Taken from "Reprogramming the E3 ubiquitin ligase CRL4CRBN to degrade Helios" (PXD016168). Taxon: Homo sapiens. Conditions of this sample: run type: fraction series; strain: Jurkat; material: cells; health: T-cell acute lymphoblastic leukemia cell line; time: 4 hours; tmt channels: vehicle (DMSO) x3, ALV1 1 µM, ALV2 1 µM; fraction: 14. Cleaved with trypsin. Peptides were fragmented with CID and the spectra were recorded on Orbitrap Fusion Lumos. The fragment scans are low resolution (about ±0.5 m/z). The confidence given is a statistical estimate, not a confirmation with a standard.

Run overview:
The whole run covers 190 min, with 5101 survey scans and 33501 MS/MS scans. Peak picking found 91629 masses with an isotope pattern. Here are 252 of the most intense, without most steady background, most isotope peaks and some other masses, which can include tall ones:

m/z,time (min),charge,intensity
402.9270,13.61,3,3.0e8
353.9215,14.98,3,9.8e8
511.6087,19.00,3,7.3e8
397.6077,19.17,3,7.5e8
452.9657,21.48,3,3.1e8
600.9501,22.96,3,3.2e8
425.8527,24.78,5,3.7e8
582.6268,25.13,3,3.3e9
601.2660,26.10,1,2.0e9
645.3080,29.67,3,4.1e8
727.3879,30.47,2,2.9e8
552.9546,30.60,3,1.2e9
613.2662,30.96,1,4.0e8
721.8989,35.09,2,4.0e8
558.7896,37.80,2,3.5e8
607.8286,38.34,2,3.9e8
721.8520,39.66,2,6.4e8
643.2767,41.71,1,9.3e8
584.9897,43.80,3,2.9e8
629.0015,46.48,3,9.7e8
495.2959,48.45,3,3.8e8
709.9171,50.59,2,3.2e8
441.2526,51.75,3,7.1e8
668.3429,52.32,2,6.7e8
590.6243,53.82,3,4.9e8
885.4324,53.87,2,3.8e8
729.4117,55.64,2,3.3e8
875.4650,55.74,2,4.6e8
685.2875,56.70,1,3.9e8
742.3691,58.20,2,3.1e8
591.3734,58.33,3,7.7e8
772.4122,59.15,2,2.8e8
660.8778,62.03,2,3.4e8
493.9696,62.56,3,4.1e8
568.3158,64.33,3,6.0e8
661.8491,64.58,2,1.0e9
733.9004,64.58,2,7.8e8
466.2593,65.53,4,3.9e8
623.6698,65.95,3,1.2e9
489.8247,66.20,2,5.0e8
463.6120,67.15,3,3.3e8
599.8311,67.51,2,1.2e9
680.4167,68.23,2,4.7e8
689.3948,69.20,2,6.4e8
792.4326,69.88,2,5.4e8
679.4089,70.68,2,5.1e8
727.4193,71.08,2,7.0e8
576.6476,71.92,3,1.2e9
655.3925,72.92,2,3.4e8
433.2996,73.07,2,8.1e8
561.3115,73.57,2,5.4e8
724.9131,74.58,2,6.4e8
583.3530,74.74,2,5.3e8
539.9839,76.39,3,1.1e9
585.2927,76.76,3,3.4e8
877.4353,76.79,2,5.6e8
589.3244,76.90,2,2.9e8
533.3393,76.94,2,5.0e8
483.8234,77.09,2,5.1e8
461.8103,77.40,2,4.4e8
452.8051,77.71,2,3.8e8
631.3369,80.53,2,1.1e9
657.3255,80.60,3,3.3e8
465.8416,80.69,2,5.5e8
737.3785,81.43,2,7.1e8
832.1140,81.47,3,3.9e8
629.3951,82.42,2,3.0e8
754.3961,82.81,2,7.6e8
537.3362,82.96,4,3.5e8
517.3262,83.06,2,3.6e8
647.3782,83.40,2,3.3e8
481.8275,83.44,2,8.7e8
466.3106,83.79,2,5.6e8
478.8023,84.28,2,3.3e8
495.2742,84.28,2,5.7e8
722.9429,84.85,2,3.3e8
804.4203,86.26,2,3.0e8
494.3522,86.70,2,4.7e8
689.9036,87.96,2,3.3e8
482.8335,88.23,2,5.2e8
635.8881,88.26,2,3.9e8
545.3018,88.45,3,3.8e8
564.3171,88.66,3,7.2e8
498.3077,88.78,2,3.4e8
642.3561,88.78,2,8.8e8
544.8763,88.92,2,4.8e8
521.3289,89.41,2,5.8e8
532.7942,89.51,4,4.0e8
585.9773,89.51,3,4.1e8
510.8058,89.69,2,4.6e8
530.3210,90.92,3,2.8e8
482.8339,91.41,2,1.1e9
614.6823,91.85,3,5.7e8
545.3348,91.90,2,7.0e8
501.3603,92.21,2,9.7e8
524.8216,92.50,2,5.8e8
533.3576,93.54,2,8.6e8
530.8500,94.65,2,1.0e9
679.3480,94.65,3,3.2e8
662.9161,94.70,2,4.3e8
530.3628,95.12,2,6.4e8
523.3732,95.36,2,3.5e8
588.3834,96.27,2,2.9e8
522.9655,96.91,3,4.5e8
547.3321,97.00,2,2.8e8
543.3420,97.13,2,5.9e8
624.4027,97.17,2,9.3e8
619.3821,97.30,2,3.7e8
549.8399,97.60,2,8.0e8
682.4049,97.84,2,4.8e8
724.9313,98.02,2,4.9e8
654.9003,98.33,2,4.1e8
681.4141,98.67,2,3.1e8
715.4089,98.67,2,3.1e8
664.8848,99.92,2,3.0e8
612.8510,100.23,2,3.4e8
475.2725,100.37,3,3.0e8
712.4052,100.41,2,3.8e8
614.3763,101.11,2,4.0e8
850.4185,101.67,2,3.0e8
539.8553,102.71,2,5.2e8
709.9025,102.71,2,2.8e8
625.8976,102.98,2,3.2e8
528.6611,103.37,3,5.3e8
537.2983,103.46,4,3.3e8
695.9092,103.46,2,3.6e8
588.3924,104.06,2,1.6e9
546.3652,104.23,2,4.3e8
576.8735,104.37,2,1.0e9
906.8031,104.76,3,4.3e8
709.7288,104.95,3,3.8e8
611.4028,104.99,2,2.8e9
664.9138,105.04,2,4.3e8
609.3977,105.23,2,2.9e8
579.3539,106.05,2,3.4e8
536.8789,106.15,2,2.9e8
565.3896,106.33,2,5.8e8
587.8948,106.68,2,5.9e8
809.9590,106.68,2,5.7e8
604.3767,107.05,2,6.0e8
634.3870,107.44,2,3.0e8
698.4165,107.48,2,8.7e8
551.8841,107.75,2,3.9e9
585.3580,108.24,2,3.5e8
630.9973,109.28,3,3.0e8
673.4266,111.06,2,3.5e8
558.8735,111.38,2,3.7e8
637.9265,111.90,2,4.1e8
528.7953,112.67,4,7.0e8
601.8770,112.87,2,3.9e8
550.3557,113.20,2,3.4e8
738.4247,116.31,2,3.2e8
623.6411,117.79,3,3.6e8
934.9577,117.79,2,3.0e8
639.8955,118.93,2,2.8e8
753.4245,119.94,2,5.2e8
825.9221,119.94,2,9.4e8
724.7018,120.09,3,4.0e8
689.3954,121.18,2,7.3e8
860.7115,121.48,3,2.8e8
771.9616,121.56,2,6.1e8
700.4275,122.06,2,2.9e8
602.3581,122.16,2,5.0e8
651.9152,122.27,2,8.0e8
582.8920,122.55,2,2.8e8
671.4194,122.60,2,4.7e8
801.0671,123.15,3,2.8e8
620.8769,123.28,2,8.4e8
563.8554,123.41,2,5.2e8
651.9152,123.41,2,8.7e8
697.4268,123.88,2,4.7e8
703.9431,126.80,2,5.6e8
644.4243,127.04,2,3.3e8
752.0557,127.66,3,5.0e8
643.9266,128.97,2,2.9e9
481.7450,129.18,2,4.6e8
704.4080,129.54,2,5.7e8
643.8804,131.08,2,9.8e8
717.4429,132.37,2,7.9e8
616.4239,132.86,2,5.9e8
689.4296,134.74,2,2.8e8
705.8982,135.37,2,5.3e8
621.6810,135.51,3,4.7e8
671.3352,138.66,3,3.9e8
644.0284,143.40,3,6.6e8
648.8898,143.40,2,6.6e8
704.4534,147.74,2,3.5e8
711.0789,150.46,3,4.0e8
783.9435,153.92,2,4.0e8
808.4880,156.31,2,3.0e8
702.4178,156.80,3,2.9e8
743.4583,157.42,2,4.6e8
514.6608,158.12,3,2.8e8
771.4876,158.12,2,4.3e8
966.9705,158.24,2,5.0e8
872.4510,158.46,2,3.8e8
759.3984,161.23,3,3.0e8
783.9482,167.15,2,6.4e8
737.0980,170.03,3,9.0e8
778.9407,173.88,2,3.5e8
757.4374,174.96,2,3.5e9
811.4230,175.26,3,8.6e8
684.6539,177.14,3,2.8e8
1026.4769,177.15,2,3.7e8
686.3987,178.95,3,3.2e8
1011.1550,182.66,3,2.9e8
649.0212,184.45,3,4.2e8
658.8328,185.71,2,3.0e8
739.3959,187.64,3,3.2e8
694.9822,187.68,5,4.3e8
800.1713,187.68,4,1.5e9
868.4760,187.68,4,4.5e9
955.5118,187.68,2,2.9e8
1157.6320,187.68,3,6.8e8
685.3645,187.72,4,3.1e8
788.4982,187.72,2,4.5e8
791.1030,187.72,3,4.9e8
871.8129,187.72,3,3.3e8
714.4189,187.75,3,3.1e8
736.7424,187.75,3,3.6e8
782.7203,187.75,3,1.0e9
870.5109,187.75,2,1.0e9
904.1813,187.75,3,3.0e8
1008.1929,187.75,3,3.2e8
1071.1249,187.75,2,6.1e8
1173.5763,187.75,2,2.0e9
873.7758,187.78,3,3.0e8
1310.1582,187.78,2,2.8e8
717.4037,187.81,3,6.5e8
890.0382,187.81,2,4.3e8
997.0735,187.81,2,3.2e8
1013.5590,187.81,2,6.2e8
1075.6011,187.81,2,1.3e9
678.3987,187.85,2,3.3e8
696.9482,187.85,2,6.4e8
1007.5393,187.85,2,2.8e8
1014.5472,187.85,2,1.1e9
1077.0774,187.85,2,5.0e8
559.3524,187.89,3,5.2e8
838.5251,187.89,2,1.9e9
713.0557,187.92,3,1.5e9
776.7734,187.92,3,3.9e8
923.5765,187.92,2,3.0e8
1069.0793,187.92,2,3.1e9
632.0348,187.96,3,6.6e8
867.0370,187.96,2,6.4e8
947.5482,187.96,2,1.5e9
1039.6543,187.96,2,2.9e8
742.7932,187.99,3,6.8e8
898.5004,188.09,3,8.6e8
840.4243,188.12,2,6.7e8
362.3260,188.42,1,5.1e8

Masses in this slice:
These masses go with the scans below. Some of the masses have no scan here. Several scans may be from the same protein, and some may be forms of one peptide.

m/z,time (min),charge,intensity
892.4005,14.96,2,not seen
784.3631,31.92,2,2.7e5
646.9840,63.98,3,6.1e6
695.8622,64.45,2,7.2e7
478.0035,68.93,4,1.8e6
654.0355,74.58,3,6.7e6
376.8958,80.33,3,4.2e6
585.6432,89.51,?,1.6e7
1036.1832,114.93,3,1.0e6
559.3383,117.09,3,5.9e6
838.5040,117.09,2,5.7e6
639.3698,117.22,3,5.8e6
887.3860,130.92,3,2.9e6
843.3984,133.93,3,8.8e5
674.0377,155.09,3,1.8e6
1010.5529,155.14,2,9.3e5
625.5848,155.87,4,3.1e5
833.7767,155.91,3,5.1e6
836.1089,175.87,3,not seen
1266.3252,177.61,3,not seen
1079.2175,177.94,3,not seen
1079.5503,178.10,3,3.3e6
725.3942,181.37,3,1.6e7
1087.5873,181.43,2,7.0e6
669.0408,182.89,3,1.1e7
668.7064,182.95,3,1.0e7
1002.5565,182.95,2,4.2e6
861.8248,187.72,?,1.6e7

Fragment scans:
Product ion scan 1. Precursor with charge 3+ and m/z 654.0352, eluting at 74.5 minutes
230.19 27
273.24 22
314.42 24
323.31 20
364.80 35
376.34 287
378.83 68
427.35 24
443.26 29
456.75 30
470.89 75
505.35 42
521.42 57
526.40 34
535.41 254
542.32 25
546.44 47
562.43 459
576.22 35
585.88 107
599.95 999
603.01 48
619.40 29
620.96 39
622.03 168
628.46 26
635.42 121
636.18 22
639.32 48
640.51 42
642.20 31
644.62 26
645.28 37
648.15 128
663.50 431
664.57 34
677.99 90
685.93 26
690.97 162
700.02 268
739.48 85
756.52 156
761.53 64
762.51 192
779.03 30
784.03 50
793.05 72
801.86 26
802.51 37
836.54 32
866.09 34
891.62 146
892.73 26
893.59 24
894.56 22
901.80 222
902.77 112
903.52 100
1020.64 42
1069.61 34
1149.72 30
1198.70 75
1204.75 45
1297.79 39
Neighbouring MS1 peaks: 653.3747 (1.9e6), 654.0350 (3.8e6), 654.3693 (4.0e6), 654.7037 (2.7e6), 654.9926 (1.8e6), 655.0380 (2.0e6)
Peak annotations:
y1+	376.34
y2+	562.43
y3+	663.50
y4+	762.51
y5+	891.62
y6+	1020.64
y8+	1204.75
y8++	603.01
b3+	628.46
b4+	756.52
b4++	378.83
b5++	427.35
b6++	470.89
b7+	1069.61
b7++	535.41
b8+	1198.70
b8++	599.95
b9+	1297.79
b10++	700.02
b11++	793.05
b4-NH3+	739.48
b5-NH3+	836.54
b7-H2O++	526.40
b10-H2O++	690.97
prec-H2O+++	648.15
y3+ isotope	664.57
y5+ isotope	892.73
Call: [+229.1629]-RELQPSEEVTWK[+229.1629], high
From: NADH dehydrogenase [ubiquinone] 1 beta subcomplex subunit 1 (NDUFB1, O75438)

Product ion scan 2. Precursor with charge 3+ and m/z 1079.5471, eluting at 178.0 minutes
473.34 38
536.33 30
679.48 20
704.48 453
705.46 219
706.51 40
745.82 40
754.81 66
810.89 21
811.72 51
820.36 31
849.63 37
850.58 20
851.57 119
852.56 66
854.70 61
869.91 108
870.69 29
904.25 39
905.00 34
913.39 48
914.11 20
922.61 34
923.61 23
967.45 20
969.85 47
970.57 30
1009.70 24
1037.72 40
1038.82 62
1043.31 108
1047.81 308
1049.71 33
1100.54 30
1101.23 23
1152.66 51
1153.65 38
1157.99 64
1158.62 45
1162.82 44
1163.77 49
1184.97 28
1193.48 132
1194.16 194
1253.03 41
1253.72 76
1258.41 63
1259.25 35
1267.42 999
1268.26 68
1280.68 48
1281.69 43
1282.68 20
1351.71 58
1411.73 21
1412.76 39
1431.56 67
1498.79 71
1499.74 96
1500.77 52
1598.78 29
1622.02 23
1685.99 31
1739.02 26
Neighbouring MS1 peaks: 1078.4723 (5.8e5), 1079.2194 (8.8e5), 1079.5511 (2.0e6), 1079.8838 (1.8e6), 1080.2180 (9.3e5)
Peak annotations:
y2+	536.33
y4+	704.48
y5+	851.57
y6+	922.61
y7+	1037.72
y8+	1152.66
y9+	1280.68
y10+	1411.73
y11+	1498.79
y16++	1009.70
b4+	679.48
b6+	849.63
b8+	1049.71
b9+	1162.82
b15+	1739.02
b15++	869.91
b18++	1043.31
b19++	1100.54
b21++	1193.48
b22++	1267.42
b25++	1431.56
b14-H2O+	1622.02
y4+ isotope	705.46
b6+ isotope	850.58
y5+ isotope	852.56
y6+ isotope	923.61
y8+ isotope	1153.65
y9+ isotope	1281.69
Call: [+229.1629]-HQALGITVLGSN[+0.9840]SMVSMQDDAFPAC[+57.0215]K[+229.1629], fairly high
From: Microtubule-associated protein 1S (MAP1S, Q66K74)

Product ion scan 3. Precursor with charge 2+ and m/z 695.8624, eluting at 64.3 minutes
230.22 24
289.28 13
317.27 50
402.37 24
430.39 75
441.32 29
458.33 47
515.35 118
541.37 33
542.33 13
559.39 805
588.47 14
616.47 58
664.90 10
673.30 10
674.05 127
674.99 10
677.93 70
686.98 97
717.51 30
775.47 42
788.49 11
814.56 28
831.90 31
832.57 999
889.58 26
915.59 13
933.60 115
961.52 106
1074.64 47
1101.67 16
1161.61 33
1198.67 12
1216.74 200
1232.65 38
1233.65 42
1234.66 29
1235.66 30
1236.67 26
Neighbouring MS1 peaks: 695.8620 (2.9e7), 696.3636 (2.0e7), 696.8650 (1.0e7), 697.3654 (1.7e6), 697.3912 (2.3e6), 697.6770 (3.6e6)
Peak annotations:
y4+	458.33
y5+	559.39
y7+	775.47
y8+	961.52
y9+	1074.64
b1+	317.27
b2+	430.39
b3+	616.47
b4+	717.51
b5+	832.57
b6+	933.60
b8+	1101.67
b9+	1216.74
y4-NH3+	441.32
y5-H2O+	541.37
b5-H2O+	814.56
b6-H2O+	915.59
b9-H2O+	1198.67
a1+	289.28
a2+	402.37
a3+	588.47
prec-H2O++	686.98
Call: [+229.1629]-SIWTDTPADR, high
From: GPALPP motifs-containing protein 1 (GPALPP1, Q8IXQ4)

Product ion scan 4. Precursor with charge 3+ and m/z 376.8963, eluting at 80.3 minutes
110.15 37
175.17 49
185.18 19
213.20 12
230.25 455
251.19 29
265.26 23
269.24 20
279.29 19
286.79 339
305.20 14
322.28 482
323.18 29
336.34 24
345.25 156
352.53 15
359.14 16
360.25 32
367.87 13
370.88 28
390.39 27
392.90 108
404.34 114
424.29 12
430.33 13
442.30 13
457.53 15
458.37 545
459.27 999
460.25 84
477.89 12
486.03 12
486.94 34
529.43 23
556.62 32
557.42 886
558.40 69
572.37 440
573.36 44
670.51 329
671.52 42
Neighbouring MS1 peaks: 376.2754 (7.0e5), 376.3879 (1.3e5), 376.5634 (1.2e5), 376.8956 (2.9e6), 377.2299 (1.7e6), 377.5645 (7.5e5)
Peak annotations:
y1+	175.17
y2+	322.28
y3+	459.27
y4+	572.37
y4++	286.79
y6++	392.90
b1+	345.25
b2+	458.37
b3+	557.42
b4+	670.51
b5++	404.34
a3+	529.43
imm(H)	110.15
y3+ isotope	460.25
b3+ isotope	558.40
y4+ isotope	573.36
Call: [+229.1629]-DLVLHFR, high
From: Late secretory pathway protein AVL9 homolog (AVL9, Q8NBF6)

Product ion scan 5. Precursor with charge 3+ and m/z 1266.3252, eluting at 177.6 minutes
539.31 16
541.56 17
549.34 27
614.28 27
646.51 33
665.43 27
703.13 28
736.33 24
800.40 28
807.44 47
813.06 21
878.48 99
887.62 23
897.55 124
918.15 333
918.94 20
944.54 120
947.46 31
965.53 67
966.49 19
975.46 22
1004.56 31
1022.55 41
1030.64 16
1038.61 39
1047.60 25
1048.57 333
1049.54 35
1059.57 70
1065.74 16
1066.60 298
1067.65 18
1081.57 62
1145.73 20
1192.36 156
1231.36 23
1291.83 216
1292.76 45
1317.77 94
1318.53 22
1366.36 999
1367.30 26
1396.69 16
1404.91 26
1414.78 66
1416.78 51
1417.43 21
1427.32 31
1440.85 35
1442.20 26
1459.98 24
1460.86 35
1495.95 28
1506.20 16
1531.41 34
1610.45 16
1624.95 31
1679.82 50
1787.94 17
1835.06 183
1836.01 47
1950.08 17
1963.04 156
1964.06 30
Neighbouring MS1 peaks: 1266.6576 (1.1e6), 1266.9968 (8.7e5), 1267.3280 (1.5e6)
Peak annotations:
y5+	887.62
y6+	944.54
y7+	1081.57
y9+	1291.83
y9++	646.51
y10+	1404.91
y10++	703.13
y12+	1624.95
y12++	813.06
y14+	1835.06
y14++	918.15
y15+	1950.08
y17++	1059.57
y20++	1192.36
y23++	1317.77
y24++	1366.36
y25++	1416.78
y27++	1495.95
y28++	1531.41
b5+	665.43
b6+	736.33
b7+	807.44
b8+	878.48
b9+	965.53
b10+	1066.60
b14+	1414.78
b17+	1679.82
b20+	1963.04
b28++	1427.32
b9-H2O+	947.46
b10-H2O+	1048.57
a10+	1038.61
b9+ isotope	966.49
b10-H2O+ isotope	1049.54
b10+ isotope	1067.65
y9+ isotope	1292.76
y14+ isotope	1836.01
b20+ isotope	1964.06
Call: [+229.1629]-SSSSSAAASTPPPGPPAPADPLGYLPLHGGYQYK[+229.1629], high
From: Putative RNA-binding protein 15B (RBM15B, Q8NDT2)

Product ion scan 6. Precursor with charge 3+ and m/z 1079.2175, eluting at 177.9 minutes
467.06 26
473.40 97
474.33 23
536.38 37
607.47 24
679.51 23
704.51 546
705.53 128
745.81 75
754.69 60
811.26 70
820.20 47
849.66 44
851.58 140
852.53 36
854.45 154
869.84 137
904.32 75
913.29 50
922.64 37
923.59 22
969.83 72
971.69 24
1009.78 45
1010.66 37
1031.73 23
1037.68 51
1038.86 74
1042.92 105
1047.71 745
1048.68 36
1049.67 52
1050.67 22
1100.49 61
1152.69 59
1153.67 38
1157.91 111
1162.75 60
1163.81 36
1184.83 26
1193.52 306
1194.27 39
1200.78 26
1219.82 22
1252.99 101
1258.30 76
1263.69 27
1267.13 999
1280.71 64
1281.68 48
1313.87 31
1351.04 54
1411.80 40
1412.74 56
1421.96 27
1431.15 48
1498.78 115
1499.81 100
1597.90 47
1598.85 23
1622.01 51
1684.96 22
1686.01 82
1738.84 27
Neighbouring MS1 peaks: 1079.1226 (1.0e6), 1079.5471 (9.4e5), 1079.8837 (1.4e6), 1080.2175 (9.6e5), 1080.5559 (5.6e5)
Against scan 2, this peptide measures about 0.99 Da lighter. The peaks in common include scan 2's b21++, y2+, y4+, y5+, y8+, y9+, y10+ and y11+.
Peak annotations:
y2+	536.38
y3+	607.47
y4+	704.51
y5+	851.58
y8+	1152.69
y9+	1280.71
y10+	1411.80
y11+	1498.78
y12+	1597.90
b4+	679.51
b6+	849.66
b8+	1049.67
b9+	1162.75
b10+	1219.82
b13++	754.69
b14++	820.20
b15++	869.84
b16++	913.29
b18++	1042.92
b20++	1157.91
b21++	1193.52
y9-NH3+	1263.69
b8-H2O+	1031.73
y4+ isotope	705.53
y5+ isotope	852.53
b8+ isotope	1050.67
y8+ isotope	1153.67
b9+ isotope	1163.81
y9+ isotope	1281.68
y11+ isotope	1499.81
y12+ isotope	1598.85
Call: [+229.1629]-HQALGITVLGSNSMVSMQDDAFPAC[+57.0215]K[+229.1629], high
From: Microtubule-associated protein 1S (MAP1S, Q66K74)

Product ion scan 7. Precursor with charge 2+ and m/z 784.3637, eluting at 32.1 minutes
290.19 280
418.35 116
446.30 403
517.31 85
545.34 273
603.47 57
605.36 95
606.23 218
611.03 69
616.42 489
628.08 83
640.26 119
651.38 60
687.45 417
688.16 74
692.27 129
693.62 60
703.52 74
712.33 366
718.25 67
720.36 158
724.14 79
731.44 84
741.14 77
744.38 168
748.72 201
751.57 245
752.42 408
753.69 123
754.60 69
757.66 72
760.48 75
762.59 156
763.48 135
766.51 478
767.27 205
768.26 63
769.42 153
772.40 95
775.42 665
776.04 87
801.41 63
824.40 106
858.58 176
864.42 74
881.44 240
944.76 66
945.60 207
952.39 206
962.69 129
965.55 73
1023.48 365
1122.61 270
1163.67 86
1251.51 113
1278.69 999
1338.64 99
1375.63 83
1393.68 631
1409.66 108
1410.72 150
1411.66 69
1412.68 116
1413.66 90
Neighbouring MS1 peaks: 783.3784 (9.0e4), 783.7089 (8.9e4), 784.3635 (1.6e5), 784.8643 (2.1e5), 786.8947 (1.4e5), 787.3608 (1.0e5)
Peak annotations:
y2+	290.19
y7+	824.40
y8+	881.44
y9+	952.39
y10+	1023.48
y11+	1122.61
y12+	1251.51
b2+	446.30
b3+	545.34
b4+	616.42
b5+	687.45
b6+	744.38
b7+	801.41
b8+	858.58
b9+	945.60
b10+	1163.67
b11+	1278.69
b12+	1393.68
y4-H2O+	605.36
y4-NH3+	606.23
y5-H2O+	692.27
y8-NH3+	864.42
b12-H2O+	1375.63
a2+	418.35
a3+	517.31
prec-H2O++	775.42
Call: [+229.1629]-SEVAAGGGSW[+31.9898]DDR, fairly high
From: Microtubule-associated protein 1S (MAP1S, Q66K74)

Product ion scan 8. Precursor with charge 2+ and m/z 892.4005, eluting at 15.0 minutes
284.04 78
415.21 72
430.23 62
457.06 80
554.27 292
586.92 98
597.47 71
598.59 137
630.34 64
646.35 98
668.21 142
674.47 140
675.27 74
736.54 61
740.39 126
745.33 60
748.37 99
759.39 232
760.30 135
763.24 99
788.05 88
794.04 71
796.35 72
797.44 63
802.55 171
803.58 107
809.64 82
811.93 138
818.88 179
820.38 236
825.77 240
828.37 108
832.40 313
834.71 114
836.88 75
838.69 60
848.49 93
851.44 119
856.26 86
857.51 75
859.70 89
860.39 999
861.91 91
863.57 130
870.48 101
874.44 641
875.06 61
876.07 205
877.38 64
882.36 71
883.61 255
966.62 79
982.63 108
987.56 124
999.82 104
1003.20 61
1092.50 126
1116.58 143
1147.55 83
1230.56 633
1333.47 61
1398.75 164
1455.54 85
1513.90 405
Peak annotations:
y4+	457.06
y5+	554.27
y6+	668.21
y9+	982.63
y13+	1455.54
b4+	674.47
b5+	802.55
b6+	859.70
b7+	987.56
b8+	1116.58
b9+	1230.56
b11+	1398.75
b12+	1513.90
y10-H2O+	1092.50
a4+	646.35
prec-H2O++	883.61
b4+ isotope	675.27
b5+ isotope	803.58
Call: [+229.1629]-VSEEQGQENPADHD, high
From: Lysine-specific demethylase 3A (KDM3A, Q9Y4C1)

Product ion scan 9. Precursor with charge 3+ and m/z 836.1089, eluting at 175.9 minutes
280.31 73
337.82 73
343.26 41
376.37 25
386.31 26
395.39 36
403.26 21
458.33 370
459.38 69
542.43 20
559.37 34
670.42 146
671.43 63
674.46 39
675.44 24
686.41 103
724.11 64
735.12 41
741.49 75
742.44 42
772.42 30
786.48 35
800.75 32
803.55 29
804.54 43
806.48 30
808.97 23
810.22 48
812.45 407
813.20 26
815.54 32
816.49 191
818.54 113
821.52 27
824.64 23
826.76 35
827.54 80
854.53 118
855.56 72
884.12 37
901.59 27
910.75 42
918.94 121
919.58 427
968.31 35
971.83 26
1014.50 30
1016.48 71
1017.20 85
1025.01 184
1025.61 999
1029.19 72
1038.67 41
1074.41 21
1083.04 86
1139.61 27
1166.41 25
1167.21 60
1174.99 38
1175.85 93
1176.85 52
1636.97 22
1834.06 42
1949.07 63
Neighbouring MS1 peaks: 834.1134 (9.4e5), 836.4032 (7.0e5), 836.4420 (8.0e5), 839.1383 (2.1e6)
Peak annotations:
y3+	403.26
y4+	559.37
y4++	280.31
y5+	674.46
y5++	337.82
y6++	395.39
y11++	686.41
y12++	735.12
y16++	918.94
y18++	1025.01
b1+	343.26
b2+	458.33
b4+	670.42
b5+	741.49
b6+	854.53
b8+	1038.67
y4-NH3+	542.43
y6-NH3+	772.42
y8-NH3+	1014.50
b2+ isotope	459.38
b4+ isotope	671.43
b5+ isotope	742.44
b6+ isotope	855.56
Call: [+229.1629]-LDPDAIPSPIQVIEDDRNNR, high
From: Protein transport protein Sec24C (SEC24C, P53992)

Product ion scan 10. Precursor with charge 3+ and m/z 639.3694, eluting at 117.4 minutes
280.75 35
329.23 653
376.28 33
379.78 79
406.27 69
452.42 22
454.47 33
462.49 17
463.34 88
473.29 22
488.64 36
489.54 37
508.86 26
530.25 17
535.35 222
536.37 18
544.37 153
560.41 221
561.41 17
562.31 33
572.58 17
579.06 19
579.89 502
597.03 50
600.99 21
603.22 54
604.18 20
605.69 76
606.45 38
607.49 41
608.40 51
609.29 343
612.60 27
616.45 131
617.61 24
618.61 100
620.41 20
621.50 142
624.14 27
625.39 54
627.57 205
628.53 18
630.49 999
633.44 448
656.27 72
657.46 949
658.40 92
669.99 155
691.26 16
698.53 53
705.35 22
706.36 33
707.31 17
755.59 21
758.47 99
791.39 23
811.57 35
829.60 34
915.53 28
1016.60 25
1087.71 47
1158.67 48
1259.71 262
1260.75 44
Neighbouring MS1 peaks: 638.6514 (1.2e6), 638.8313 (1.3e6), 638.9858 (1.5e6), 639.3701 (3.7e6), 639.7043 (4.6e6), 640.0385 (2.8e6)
Peak annotations:
y1+	376.28
y2+	463.34
y3+	560.41
y3++	280.75
y4+	657.46
y4++	329.23
y5+	758.47
y5++	379.78
y6+	829.60
b4+	698.53
b5+	755.59
b6+	915.53
b7+	1016.60
b7++	508.86
b8+	1087.71
b8++	544.37
b9+	1158.67
b9++	579.89
b10+	1259.71
b10++	630.49
y6-H2O+	811.57
b8-H2O++	535.35
b10-H2O++	621.50
b11-H2O++	669.99
prec-H2O+++	633.44
y3+ isotope	561.41
y4+ isotope	658.40
b10+ isotope	1260.75
Call: [+229.1629]-EILLGC[+57.0215]TAATPPSK[+229.1629], high
From: Lysine-specific demethylase 3A (KDM3A, Q9Y4C1)

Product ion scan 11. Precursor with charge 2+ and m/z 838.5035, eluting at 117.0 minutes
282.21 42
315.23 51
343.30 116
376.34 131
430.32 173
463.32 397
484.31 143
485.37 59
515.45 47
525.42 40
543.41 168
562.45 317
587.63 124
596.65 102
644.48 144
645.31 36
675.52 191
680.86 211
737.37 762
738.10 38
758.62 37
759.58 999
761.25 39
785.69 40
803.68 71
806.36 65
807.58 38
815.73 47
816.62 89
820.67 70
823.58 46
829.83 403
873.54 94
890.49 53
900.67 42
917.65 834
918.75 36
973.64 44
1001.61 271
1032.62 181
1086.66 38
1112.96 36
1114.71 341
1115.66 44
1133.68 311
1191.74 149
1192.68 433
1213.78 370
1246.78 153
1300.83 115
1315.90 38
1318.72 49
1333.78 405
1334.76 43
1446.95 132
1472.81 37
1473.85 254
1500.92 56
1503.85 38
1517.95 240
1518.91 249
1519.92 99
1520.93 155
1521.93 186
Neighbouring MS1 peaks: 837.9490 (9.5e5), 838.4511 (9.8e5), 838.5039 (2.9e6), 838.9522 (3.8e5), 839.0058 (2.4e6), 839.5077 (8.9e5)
Peak annotations:
y1+	376.34
y2+	463.32
y3+	562.45
y4+	675.52
y5+	803.68
y6+	917.65
y7+	1032.62
y8+	1133.68
y9+	1246.78
y10+	1333.78
b1+	343.30
b2+	430.32
b3+	543.41
b4+	644.48
b5+	759.58
b6+	873.54
b7+	1001.61
b8+	1114.71
b9+	1213.78
b10+	1300.83
y5-H2O+	785.69
y6-NH3+	900.67
y10-H2O+	1315.90
b3-H2O+	525.42
a1+	315.23
a3+	515.45
a7+	973.64
a8+	1086.66
prec-H2O++	829.83
b4+ isotope	645.31
y6+ isotope	918.75
y10+ isotope	1334.76
Call: [+229.1629]-LSLTDNQIVSK[+229.1629], high
From: Lysine-specific demethylase 3A (KDM3A, Q9Y4C1)

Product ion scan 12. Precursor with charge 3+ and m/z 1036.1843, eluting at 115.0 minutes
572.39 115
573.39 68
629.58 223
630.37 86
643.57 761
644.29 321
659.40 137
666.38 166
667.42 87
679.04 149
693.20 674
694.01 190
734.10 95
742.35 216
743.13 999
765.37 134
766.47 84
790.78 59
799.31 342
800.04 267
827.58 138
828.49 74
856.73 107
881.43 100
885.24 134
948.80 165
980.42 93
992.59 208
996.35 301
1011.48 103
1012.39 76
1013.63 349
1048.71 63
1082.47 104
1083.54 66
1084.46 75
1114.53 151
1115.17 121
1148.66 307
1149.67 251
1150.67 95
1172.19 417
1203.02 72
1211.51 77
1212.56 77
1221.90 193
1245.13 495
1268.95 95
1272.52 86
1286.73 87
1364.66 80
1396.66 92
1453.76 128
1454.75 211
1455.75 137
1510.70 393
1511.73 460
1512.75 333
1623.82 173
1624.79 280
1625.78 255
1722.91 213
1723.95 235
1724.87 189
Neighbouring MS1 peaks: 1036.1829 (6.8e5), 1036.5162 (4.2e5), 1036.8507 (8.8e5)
Peak annotations:
y6+	666.38
y7+	765.37
y9+	1011.48
y10+	1082.47
y11+	1211.51
y13+	1396.66
y14+	1453.76
y15+	1510.70
y16+	1623.82
y17+	1722.91
y19++	980.42
b4+	572.39
b5+	659.40
b9+	1148.66
b10++	643.57
b11++	693.20
b12++	742.35
b13++	799.31
b14++	827.58
b17++	948.80
b19++	1048.71
b20++	1114.53
y6+ isotope	667.42
y7+ isotope	766.47
y9+ isotope	1012.39
y10+ isotope	1083.54
b9+ isotope	1149.67
y15+ isotope	1511.73
y17+ isotope	1723.95
Call: [+229.1629]-SAALSPNYDHVVLGGGQEAMDVTTTSTR, high
From: Eukaryotic translation initiation factor 3 subunit I (EIF3I, Q13347)

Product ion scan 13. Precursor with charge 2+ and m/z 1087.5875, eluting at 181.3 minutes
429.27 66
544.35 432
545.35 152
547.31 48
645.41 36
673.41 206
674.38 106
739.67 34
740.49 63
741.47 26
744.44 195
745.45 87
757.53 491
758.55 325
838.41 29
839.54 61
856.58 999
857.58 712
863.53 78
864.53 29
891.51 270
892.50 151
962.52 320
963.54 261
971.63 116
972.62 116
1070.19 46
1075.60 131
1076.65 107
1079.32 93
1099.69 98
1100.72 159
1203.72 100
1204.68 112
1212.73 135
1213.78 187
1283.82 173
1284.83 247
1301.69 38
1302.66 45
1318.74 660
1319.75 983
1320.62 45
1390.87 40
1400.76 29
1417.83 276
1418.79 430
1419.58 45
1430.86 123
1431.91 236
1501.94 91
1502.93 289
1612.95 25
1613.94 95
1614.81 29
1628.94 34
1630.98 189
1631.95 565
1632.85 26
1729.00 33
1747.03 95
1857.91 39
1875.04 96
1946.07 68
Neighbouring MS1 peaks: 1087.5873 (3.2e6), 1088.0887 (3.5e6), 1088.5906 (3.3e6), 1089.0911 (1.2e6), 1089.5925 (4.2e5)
Peak annotations:
y5+	547.31
y7+	757.53
y8+	856.58
y9+	971.63
y10+	1099.69
y11+	1212.73
y12+	1283.82
y13+	1430.86
y14+	1501.94
y15+	1630.98
b2+	429.27
b3+	544.35
b4+	673.41
b5+	744.44
b6+	891.51
b7+	962.52
b8+	1075.60
b9+	1203.72
b10+	1318.74
b11+	1417.83
y7-NH3+	740.49
y8-NH3+	839.54
y15-H2O+	1612.95
y15-NH3+	1613.94
y16-NH3+	1729.00
b10-NH3+	1301.69
b11-NH3+	1400.76
a4+	645.41
a6+	863.53
b3+ isotope	545.35
b4+ isotope	674.38
y7-NH3+ isotope	741.47
b5+ isotope	745.45
b6+ isotope	892.50
b8+ isotope	1076.65
y15-NH3+ isotope	1614.81
Call: [+229.1629]-AQDEAFALQDVPLSSVVR, high
From: Large ribosomal subunit protein uL11m (MRPL11, Q9Y3B7)

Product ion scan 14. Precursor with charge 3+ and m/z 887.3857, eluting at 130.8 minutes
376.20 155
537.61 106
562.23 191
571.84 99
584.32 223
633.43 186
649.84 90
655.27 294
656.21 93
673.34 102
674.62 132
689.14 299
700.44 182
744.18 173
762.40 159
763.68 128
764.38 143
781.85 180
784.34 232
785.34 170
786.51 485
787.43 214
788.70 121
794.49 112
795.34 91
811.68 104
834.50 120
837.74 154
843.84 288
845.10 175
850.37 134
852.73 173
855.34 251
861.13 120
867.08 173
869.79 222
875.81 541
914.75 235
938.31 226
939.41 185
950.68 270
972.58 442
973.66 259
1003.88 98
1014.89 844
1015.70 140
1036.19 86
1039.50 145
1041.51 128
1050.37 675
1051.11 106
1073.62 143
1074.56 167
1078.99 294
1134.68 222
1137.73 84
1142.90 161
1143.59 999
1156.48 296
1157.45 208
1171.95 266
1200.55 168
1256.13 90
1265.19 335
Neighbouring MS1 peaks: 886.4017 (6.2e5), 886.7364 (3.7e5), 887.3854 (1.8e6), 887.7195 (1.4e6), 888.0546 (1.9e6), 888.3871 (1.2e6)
Peak annotations:
y4+	376.20
y6+	584.32
y7+	655.27
y8+	784.34
y9+	855.34
y12+	1156.48
b4+	673.34
b5+	786.51
b6+	972.58
b7+	1073.62
y7+ isotope	656.21
b5+ isotope	787.43
b6+ isotope	973.66
y12+ isotope	1157.45
Call: [+229.1629]-DNLTLWTSDTQGDEAEAGEGGEN and a sodium ion in place of a proton (+21.982 Da), position not fixed by the fragments, fairly high
From: 14-3-3 protein zeta/delta (YWHAZ, P63104)

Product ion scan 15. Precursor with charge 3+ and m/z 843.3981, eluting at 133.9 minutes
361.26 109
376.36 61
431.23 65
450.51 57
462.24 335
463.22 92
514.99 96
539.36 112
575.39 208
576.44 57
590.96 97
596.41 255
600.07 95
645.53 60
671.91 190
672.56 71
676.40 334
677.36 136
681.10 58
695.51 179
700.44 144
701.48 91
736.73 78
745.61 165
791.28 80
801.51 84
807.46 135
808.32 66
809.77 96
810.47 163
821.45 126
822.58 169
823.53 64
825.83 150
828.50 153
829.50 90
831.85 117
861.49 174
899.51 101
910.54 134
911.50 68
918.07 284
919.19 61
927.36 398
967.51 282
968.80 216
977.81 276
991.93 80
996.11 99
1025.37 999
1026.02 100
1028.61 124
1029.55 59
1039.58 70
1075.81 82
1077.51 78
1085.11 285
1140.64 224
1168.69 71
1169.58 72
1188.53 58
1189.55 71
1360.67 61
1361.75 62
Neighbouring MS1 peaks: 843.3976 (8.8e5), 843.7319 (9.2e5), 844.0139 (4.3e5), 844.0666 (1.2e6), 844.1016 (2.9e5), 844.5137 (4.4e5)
Peak annotations:
y3+	361.26
y4+	462.24
y5+	575.39
y6+	676.40
y8+	910.54
y9+	1039.58
b2+	431.23
b5+	700.44
b6+	828.50
b7+	899.51
b8+	1028.61
b8++	514.99
b9+	1188.53
b10++	645.53
b11+	1360.67
b11++	681.10
b12++	745.61
b13++	809.77
b15++	927.36
b16++	977.81
y7-H2O+	821.45
b11-H2O++	671.91
b15-H2O++	918.07
b17-H2O++	1025.37
y4+ isotope	463.22
y5+ isotope	576.44
y6+ isotope	677.36
b6+ isotope	829.50
y8+ isotope	911.50
b8+ isotope	1029.55
b11+ isotope	1361.75
Call: [+229.1629]-SNPTAQAEC[+57.0215]TAEEAYTLTEGR, high
From: NAD-dependent malic enzyme, mitochondrial (ME2, P23368)

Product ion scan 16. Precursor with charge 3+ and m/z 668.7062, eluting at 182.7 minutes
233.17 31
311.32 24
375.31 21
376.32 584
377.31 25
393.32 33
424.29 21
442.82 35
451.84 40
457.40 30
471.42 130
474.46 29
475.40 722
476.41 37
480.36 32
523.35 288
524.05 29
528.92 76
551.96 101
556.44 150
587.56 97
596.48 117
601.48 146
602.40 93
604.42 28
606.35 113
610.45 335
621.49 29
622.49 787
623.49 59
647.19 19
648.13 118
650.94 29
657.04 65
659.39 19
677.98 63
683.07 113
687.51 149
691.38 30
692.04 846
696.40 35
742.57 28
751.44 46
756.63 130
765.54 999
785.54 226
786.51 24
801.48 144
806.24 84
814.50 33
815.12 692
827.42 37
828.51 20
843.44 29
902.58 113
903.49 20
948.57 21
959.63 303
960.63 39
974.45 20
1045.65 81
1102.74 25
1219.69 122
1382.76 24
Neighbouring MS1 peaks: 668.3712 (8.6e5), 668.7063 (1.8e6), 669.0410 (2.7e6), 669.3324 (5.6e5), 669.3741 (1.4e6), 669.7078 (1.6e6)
Peak annotations:
y1+	376.32
y2+	475.40
y3+	622.49
y4+	785.54
y4++	393.32
y5+	948.57
y6+	1045.65
y6++	523.35
y7+	1102.74
y7++	551.96
b3+	556.44
b4+	687.51
b5+	801.48
b6+	902.58
b6++	451.84
b7+	959.63
b7++	480.36
b8++	528.92
b9+	1219.69
b9++	610.45
b10+	1382.76
b10++	692.04
b11++	765.54
b12++	815.12
y3-H2O+	604.42
b6-H2O++	442.82
b7-H2O++	471.42
b9-H2O++	601.48
b10-H2O++	683.07
b11-H2O++	756.63
b12-H2O++	806.24
y1+ isotope	377.31
y2+ isotope	476.41
y3+ isotope	623.49
y4+ isotope	786.51
b6+ isotope	903.49
b7+ isotope	960.63
Call: [+229.1629]-NLVMNTGPYYFVK[+229.1629], high
From: Ribonuclease P protein subunit p40 (RPP40, O75818)

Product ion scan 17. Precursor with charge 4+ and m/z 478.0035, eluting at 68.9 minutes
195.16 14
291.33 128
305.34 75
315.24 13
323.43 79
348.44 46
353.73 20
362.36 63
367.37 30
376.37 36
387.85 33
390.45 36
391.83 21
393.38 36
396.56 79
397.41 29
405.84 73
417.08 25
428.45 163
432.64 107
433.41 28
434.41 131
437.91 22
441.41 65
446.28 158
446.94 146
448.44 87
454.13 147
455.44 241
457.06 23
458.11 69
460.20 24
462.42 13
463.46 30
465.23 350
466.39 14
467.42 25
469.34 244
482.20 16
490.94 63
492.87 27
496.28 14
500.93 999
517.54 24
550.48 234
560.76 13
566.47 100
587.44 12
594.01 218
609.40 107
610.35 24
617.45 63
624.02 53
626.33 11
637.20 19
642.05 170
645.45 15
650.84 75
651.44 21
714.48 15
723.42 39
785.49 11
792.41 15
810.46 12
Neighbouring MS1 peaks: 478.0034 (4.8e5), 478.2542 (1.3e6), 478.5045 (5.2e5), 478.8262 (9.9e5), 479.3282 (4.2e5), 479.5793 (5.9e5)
Peak annotations:
y1+	376.37
y6++	465.23
y7++	500.93
y8++	550.48
y9++	594.01
y10++	650.84
y10+++	434.41
b6+	609.40
b7+	723.42
b8++	405.84
b9++	455.44
b10++	490.94
y10-H2O++	642.05
b9-H2O++	446.28
b6+ isotope	610.35
Call: GHFGPINSVAFHPDGK[+229.1629], high
From: Eukaryotic translation initiation factor 3 subunit I (EIF3I, Q13347)

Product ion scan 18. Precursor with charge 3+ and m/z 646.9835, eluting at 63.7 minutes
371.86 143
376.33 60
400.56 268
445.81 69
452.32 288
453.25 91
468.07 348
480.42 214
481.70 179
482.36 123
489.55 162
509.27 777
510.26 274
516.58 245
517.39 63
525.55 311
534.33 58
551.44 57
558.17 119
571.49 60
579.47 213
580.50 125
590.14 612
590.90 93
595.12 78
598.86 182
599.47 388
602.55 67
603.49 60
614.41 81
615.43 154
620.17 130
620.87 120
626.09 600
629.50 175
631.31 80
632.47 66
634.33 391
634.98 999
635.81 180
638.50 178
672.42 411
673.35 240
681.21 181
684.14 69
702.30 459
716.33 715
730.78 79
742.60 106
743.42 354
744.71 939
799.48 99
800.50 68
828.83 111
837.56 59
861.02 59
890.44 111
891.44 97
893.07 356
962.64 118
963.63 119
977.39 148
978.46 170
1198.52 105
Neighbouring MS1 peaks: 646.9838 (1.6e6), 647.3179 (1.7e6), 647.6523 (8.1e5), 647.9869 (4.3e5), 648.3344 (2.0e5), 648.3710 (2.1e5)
Peak annotations:
y4+	452.32
y5+	509.27
y6+	672.42
y7+	743.42
y8+	890.44
y8++	445.81
y9+	977.39
y9++	489.55
y11++	599.47
y12++	681.21
b2+	480.42
b3+	579.47
b4+	742.60
b4++	371.86
b5++	400.56
b6+	962.64
b7++	525.55
b8++	598.86
b9++	634.33
b10++	716.33
b11++	744.71
b13++	828.83
b7-H2O++	516.58
a3+	551.44
y4+ isotope	453.25
y5+ isotope	510.26
Call: [+229.1629]-IHVYGYSM[+15.9949]AYGPAQH, high
From: 14 kDa phosphohistidine phosphatase (PHPT1, Q9NRX4)

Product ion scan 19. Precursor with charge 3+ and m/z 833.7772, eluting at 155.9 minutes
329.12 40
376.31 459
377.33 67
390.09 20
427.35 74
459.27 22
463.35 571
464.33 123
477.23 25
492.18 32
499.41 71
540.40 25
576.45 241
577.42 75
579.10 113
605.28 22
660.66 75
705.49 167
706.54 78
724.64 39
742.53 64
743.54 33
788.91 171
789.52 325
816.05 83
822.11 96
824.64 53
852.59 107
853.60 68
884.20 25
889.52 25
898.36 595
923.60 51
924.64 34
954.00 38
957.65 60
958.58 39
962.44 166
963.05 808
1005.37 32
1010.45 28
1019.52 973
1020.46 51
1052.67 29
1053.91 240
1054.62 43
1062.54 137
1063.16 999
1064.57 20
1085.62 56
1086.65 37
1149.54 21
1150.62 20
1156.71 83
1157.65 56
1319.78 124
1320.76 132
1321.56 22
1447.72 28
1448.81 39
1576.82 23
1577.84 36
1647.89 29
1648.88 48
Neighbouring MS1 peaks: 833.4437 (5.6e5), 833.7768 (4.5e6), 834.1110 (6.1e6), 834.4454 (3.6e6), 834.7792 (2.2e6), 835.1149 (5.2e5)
Peak annotations:
y1+	376.31
y2+	463.35
y3+	576.45
y4+	705.49
y5+	852.59
y6+	923.60
y7+	1052.67
b3+	499.41
b5+	742.53
b7+	957.65
b8+	1085.62
b9+	1156.71
b9++	579.10
b10+	1319.78
b11+	1447.72
b12+	1576.82
b12++	788.91
b13+	1647.89
b13++	824.64
b14++	898.36
b15++	962.44
b17++	1062.54
b17-H2O++	1053.91
y1+ isotope	377.33
y2+ isotope	464.33
y3+ isotope	577.42
y4+ isotope	706.54
b5+ isotope	743.54
y5+ isotope	853.60
y6+ isotope	924.64
b7+ isotope	958.58
b8+ isotope	1086.65
b9+ isotope	1157.65
Call: [+229.1629]-GIVDQSQQAYQEAFEISK[+229.1629], high
From: 14-3-3 protein zeta/delta (YWHAZ, P63104)

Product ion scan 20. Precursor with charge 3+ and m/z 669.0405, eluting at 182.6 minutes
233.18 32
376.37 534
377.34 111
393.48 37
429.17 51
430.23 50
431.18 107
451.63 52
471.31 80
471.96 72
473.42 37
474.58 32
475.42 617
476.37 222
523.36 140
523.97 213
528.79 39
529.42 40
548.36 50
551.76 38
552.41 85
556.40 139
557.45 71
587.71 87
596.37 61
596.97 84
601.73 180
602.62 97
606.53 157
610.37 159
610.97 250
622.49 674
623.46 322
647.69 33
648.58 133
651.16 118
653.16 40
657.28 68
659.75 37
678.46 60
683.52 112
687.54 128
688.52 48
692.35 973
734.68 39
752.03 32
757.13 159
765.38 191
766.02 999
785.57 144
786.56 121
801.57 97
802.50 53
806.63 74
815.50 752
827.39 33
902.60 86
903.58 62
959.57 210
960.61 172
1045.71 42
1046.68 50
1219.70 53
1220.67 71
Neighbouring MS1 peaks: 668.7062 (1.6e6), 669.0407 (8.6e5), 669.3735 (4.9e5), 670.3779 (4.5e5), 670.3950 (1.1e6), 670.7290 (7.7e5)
Peak annotations:
y1+	376.37
y2+	475.42
y3+	622.49
y4+	785.57
y4++	393.48
y6+	1045.71
y6++	523.36
b3+	556.40
b4+	687.54
b5+	801.57
b6+	902.60
b7+	959.57
b8++	528.79
b9+	1219.70
b9++	610.37
b10++	692.35
b7-H2O++	471.31
y1+ isotope	377.34
y2+ isotope	476.37
y3+ isotope	623.46
b4+ isotope	688.52
b5+ isotope	802.50
b6+ isotope	903.58
Call: [+229.1629]-NLVMNTGPYYFVK[+229.1629] with an M+1 precursor, high
From: Ribonuclease P protein subunit p40 (RPP40, O75818)

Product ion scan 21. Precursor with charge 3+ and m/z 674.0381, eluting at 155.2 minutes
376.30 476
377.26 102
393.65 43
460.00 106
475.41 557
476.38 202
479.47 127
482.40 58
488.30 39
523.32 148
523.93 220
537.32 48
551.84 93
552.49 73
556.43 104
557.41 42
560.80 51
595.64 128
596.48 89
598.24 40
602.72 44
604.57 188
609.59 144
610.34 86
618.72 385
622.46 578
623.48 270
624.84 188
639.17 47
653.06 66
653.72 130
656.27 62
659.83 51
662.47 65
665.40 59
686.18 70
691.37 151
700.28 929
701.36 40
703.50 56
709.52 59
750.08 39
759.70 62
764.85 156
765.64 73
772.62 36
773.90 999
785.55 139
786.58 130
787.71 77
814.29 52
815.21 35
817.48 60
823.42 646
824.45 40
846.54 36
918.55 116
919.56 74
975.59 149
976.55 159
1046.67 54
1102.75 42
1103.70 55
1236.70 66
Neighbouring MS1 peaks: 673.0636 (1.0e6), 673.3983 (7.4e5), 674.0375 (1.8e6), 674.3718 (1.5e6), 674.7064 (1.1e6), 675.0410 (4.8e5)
Relative to scan 16, this peptide measures about 16.00 Da heavier. Recurring here: that scan's b3+, y1+, y2+, y3+, y4+, y6++, y7+ and y7++. Shifted by that mass, divided by the ion's charge: that scan's b4+ to 703.50, b5+ to 817.48, b6+ to 918.55, b6++ to 460.00, b7+ to 975.59.
Peak annotations:
y1+	376.30
y2+	475.41
y3+	622.46
y4+	785.55
y6++	523.32
y7+	1102.75
y7++	551.84
b3+	556.43
b4+	703.50
b5+	817.48
b6+	918.55
b6++	460.00
b7+	975.59
b7++	488.30
b9++	618.72
b10++	700.28
b12++	823.42
b7-H2O++	479.47
b9-H2O++	609.59
y1+ isotope	377.26
y2+ isotope	476.38
b3+ isotope	557.41
y3+ isotope	623.48
b6+ isotope	919.56
Call: [+229.1629]-NLVM[+15.9949]NTGPYYFVK[+229.1629], high
From: Ribonuclease P protein subunit p40 (RPP40, O75818)

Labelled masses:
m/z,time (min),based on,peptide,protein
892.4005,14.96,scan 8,[+229.1629]-VSEEQGQENPADHD,KDM3A
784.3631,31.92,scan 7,[+229.1629]-SEVAAGGGSW[+31.9898]DDR,MAP1S
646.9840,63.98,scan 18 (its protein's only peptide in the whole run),[+229.1629]-IHVYGYSM[+15.9949]AYGPAQH,PHPT1 (rests on one peptide)
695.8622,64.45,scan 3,[+229.1629]-SIWTDTPADR,GPALPP1
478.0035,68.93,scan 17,GHFGPINSVAFHPDGK[+229.1629],EIF3I
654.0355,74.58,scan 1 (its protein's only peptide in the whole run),[+229.1629]-RELQPSEEVTWK[+229.1629],NDUFB1 (rests on one peptide)
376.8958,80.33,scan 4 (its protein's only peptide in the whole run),[+229.1629]-DLVLHFR,AVL9 (rests on one peptide)
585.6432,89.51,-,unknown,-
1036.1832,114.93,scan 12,[+229.1629]-SAALSPNYDHVVLGGGQEAMDVTTTSTR,EIF3I
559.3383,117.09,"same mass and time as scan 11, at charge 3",[+229.1629]-LSLTDNQIVSK[+229.1629],KDM3A
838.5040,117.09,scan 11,[+229.1629]-LSLTDNQIVSK[+229.1629],KDM3A
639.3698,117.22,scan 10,[+229.1629]-EILLGC[+57.0215]TAATPPSK[+229.1629],KDM3A
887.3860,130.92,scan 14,[+229.1629]-DNLTLWTSDTQGDEAEAGEGGEN with a sodium ion in place of a proton (+21.982 Da) (unlocalised),YWHAZ
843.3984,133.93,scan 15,[+229.1629]-SNPTAQAEC[+57.0215]TAEEAYTLTEGR,ME2
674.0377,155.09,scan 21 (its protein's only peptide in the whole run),[+229.1629]-NLVM[+15.9949]NTGPYYFVK[+229.1629],RPP40 (rests on one peptide)
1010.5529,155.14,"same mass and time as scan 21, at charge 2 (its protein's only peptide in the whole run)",[+229.1629]-NLVM[+15.9949]NTGPYYFVK[+229.1629],RPP40 (rests on one peptide)
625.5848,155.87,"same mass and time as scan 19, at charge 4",[+229.1629]-GIVDQSQQAYQEAFEISK[+229.1629],YWHAZ
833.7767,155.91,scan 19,[+229.1629]-GIVDQSQQAYQEAFEISK[+229.1629],YWHAZ
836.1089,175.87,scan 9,[+229.1629]-LDPDAIPSPIQVIEDDRNNR,SEC24C
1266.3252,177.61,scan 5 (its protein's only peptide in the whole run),[+229.1629]-SSSSSAAASTPPPGPPAPADPLGYLPLHGGYQYK[+229.1629],RBM15B (rests on one peptide)
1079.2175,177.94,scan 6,[+229.1629]-HQALGITVLGSNSMVSMQDDAFPAC[+57.0215]K[+229.1629],MAP1S
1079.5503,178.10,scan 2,[+229.1629]-HQALGITVLGSN[+0.9840]SMVSMQDDAFPAC[+57.0215]K[+229.1629],MAP1S
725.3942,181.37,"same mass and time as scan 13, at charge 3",[+229.1629]-AQDEAFALQDVPLSSVVR,MRPL11
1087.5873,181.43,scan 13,[+229.1629]-AQDEAFALQDVPLSSVVR,MRPL11
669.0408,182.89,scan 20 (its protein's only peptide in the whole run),[+229.1629]-NLVMNTGPYYFVK[+229.1629] with an M+1 precursor,RPP40 (rests on one peptide)
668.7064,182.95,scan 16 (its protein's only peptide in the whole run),[+229.1629]-NLVMNTGPYYFVK[+229.1629],RPP40 (rests on one peptide)
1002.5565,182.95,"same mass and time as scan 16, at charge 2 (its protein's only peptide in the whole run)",[+229.1629]-NLVMNTGPYYFVK[+229.1629],RPP40 (rests on one peptide)
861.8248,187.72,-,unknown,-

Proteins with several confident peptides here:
- Scans 2, 6 and 7: 2 peptides of Microtubule-associated protein 1S (MAP1S, Q66K74). These scans cover residues 313-325 and 1031-1056 of its 1059 residues.
- Scans 8, 10 and 11: 3 peptides of Lysine-specific demethylase 3A (KDM3A, Q9Y4C1). These scans cover residues 158-168, 299-312 and 1192-1205 of its 1321 residues.
- Scans 12 and 17: 2 peptides of Eukaryotic translation initiation factor 3 subunit I (EIF3I, Q13347). These scans cover residues 234-261 and 283-298 of its 325 residues.
- Scans 14 and 19: 2 peptides of 14-3-3 protein zeta/delta (YWHAZ, P63104). These scans cover residues 140-157 and 223-245 of its 245 residues.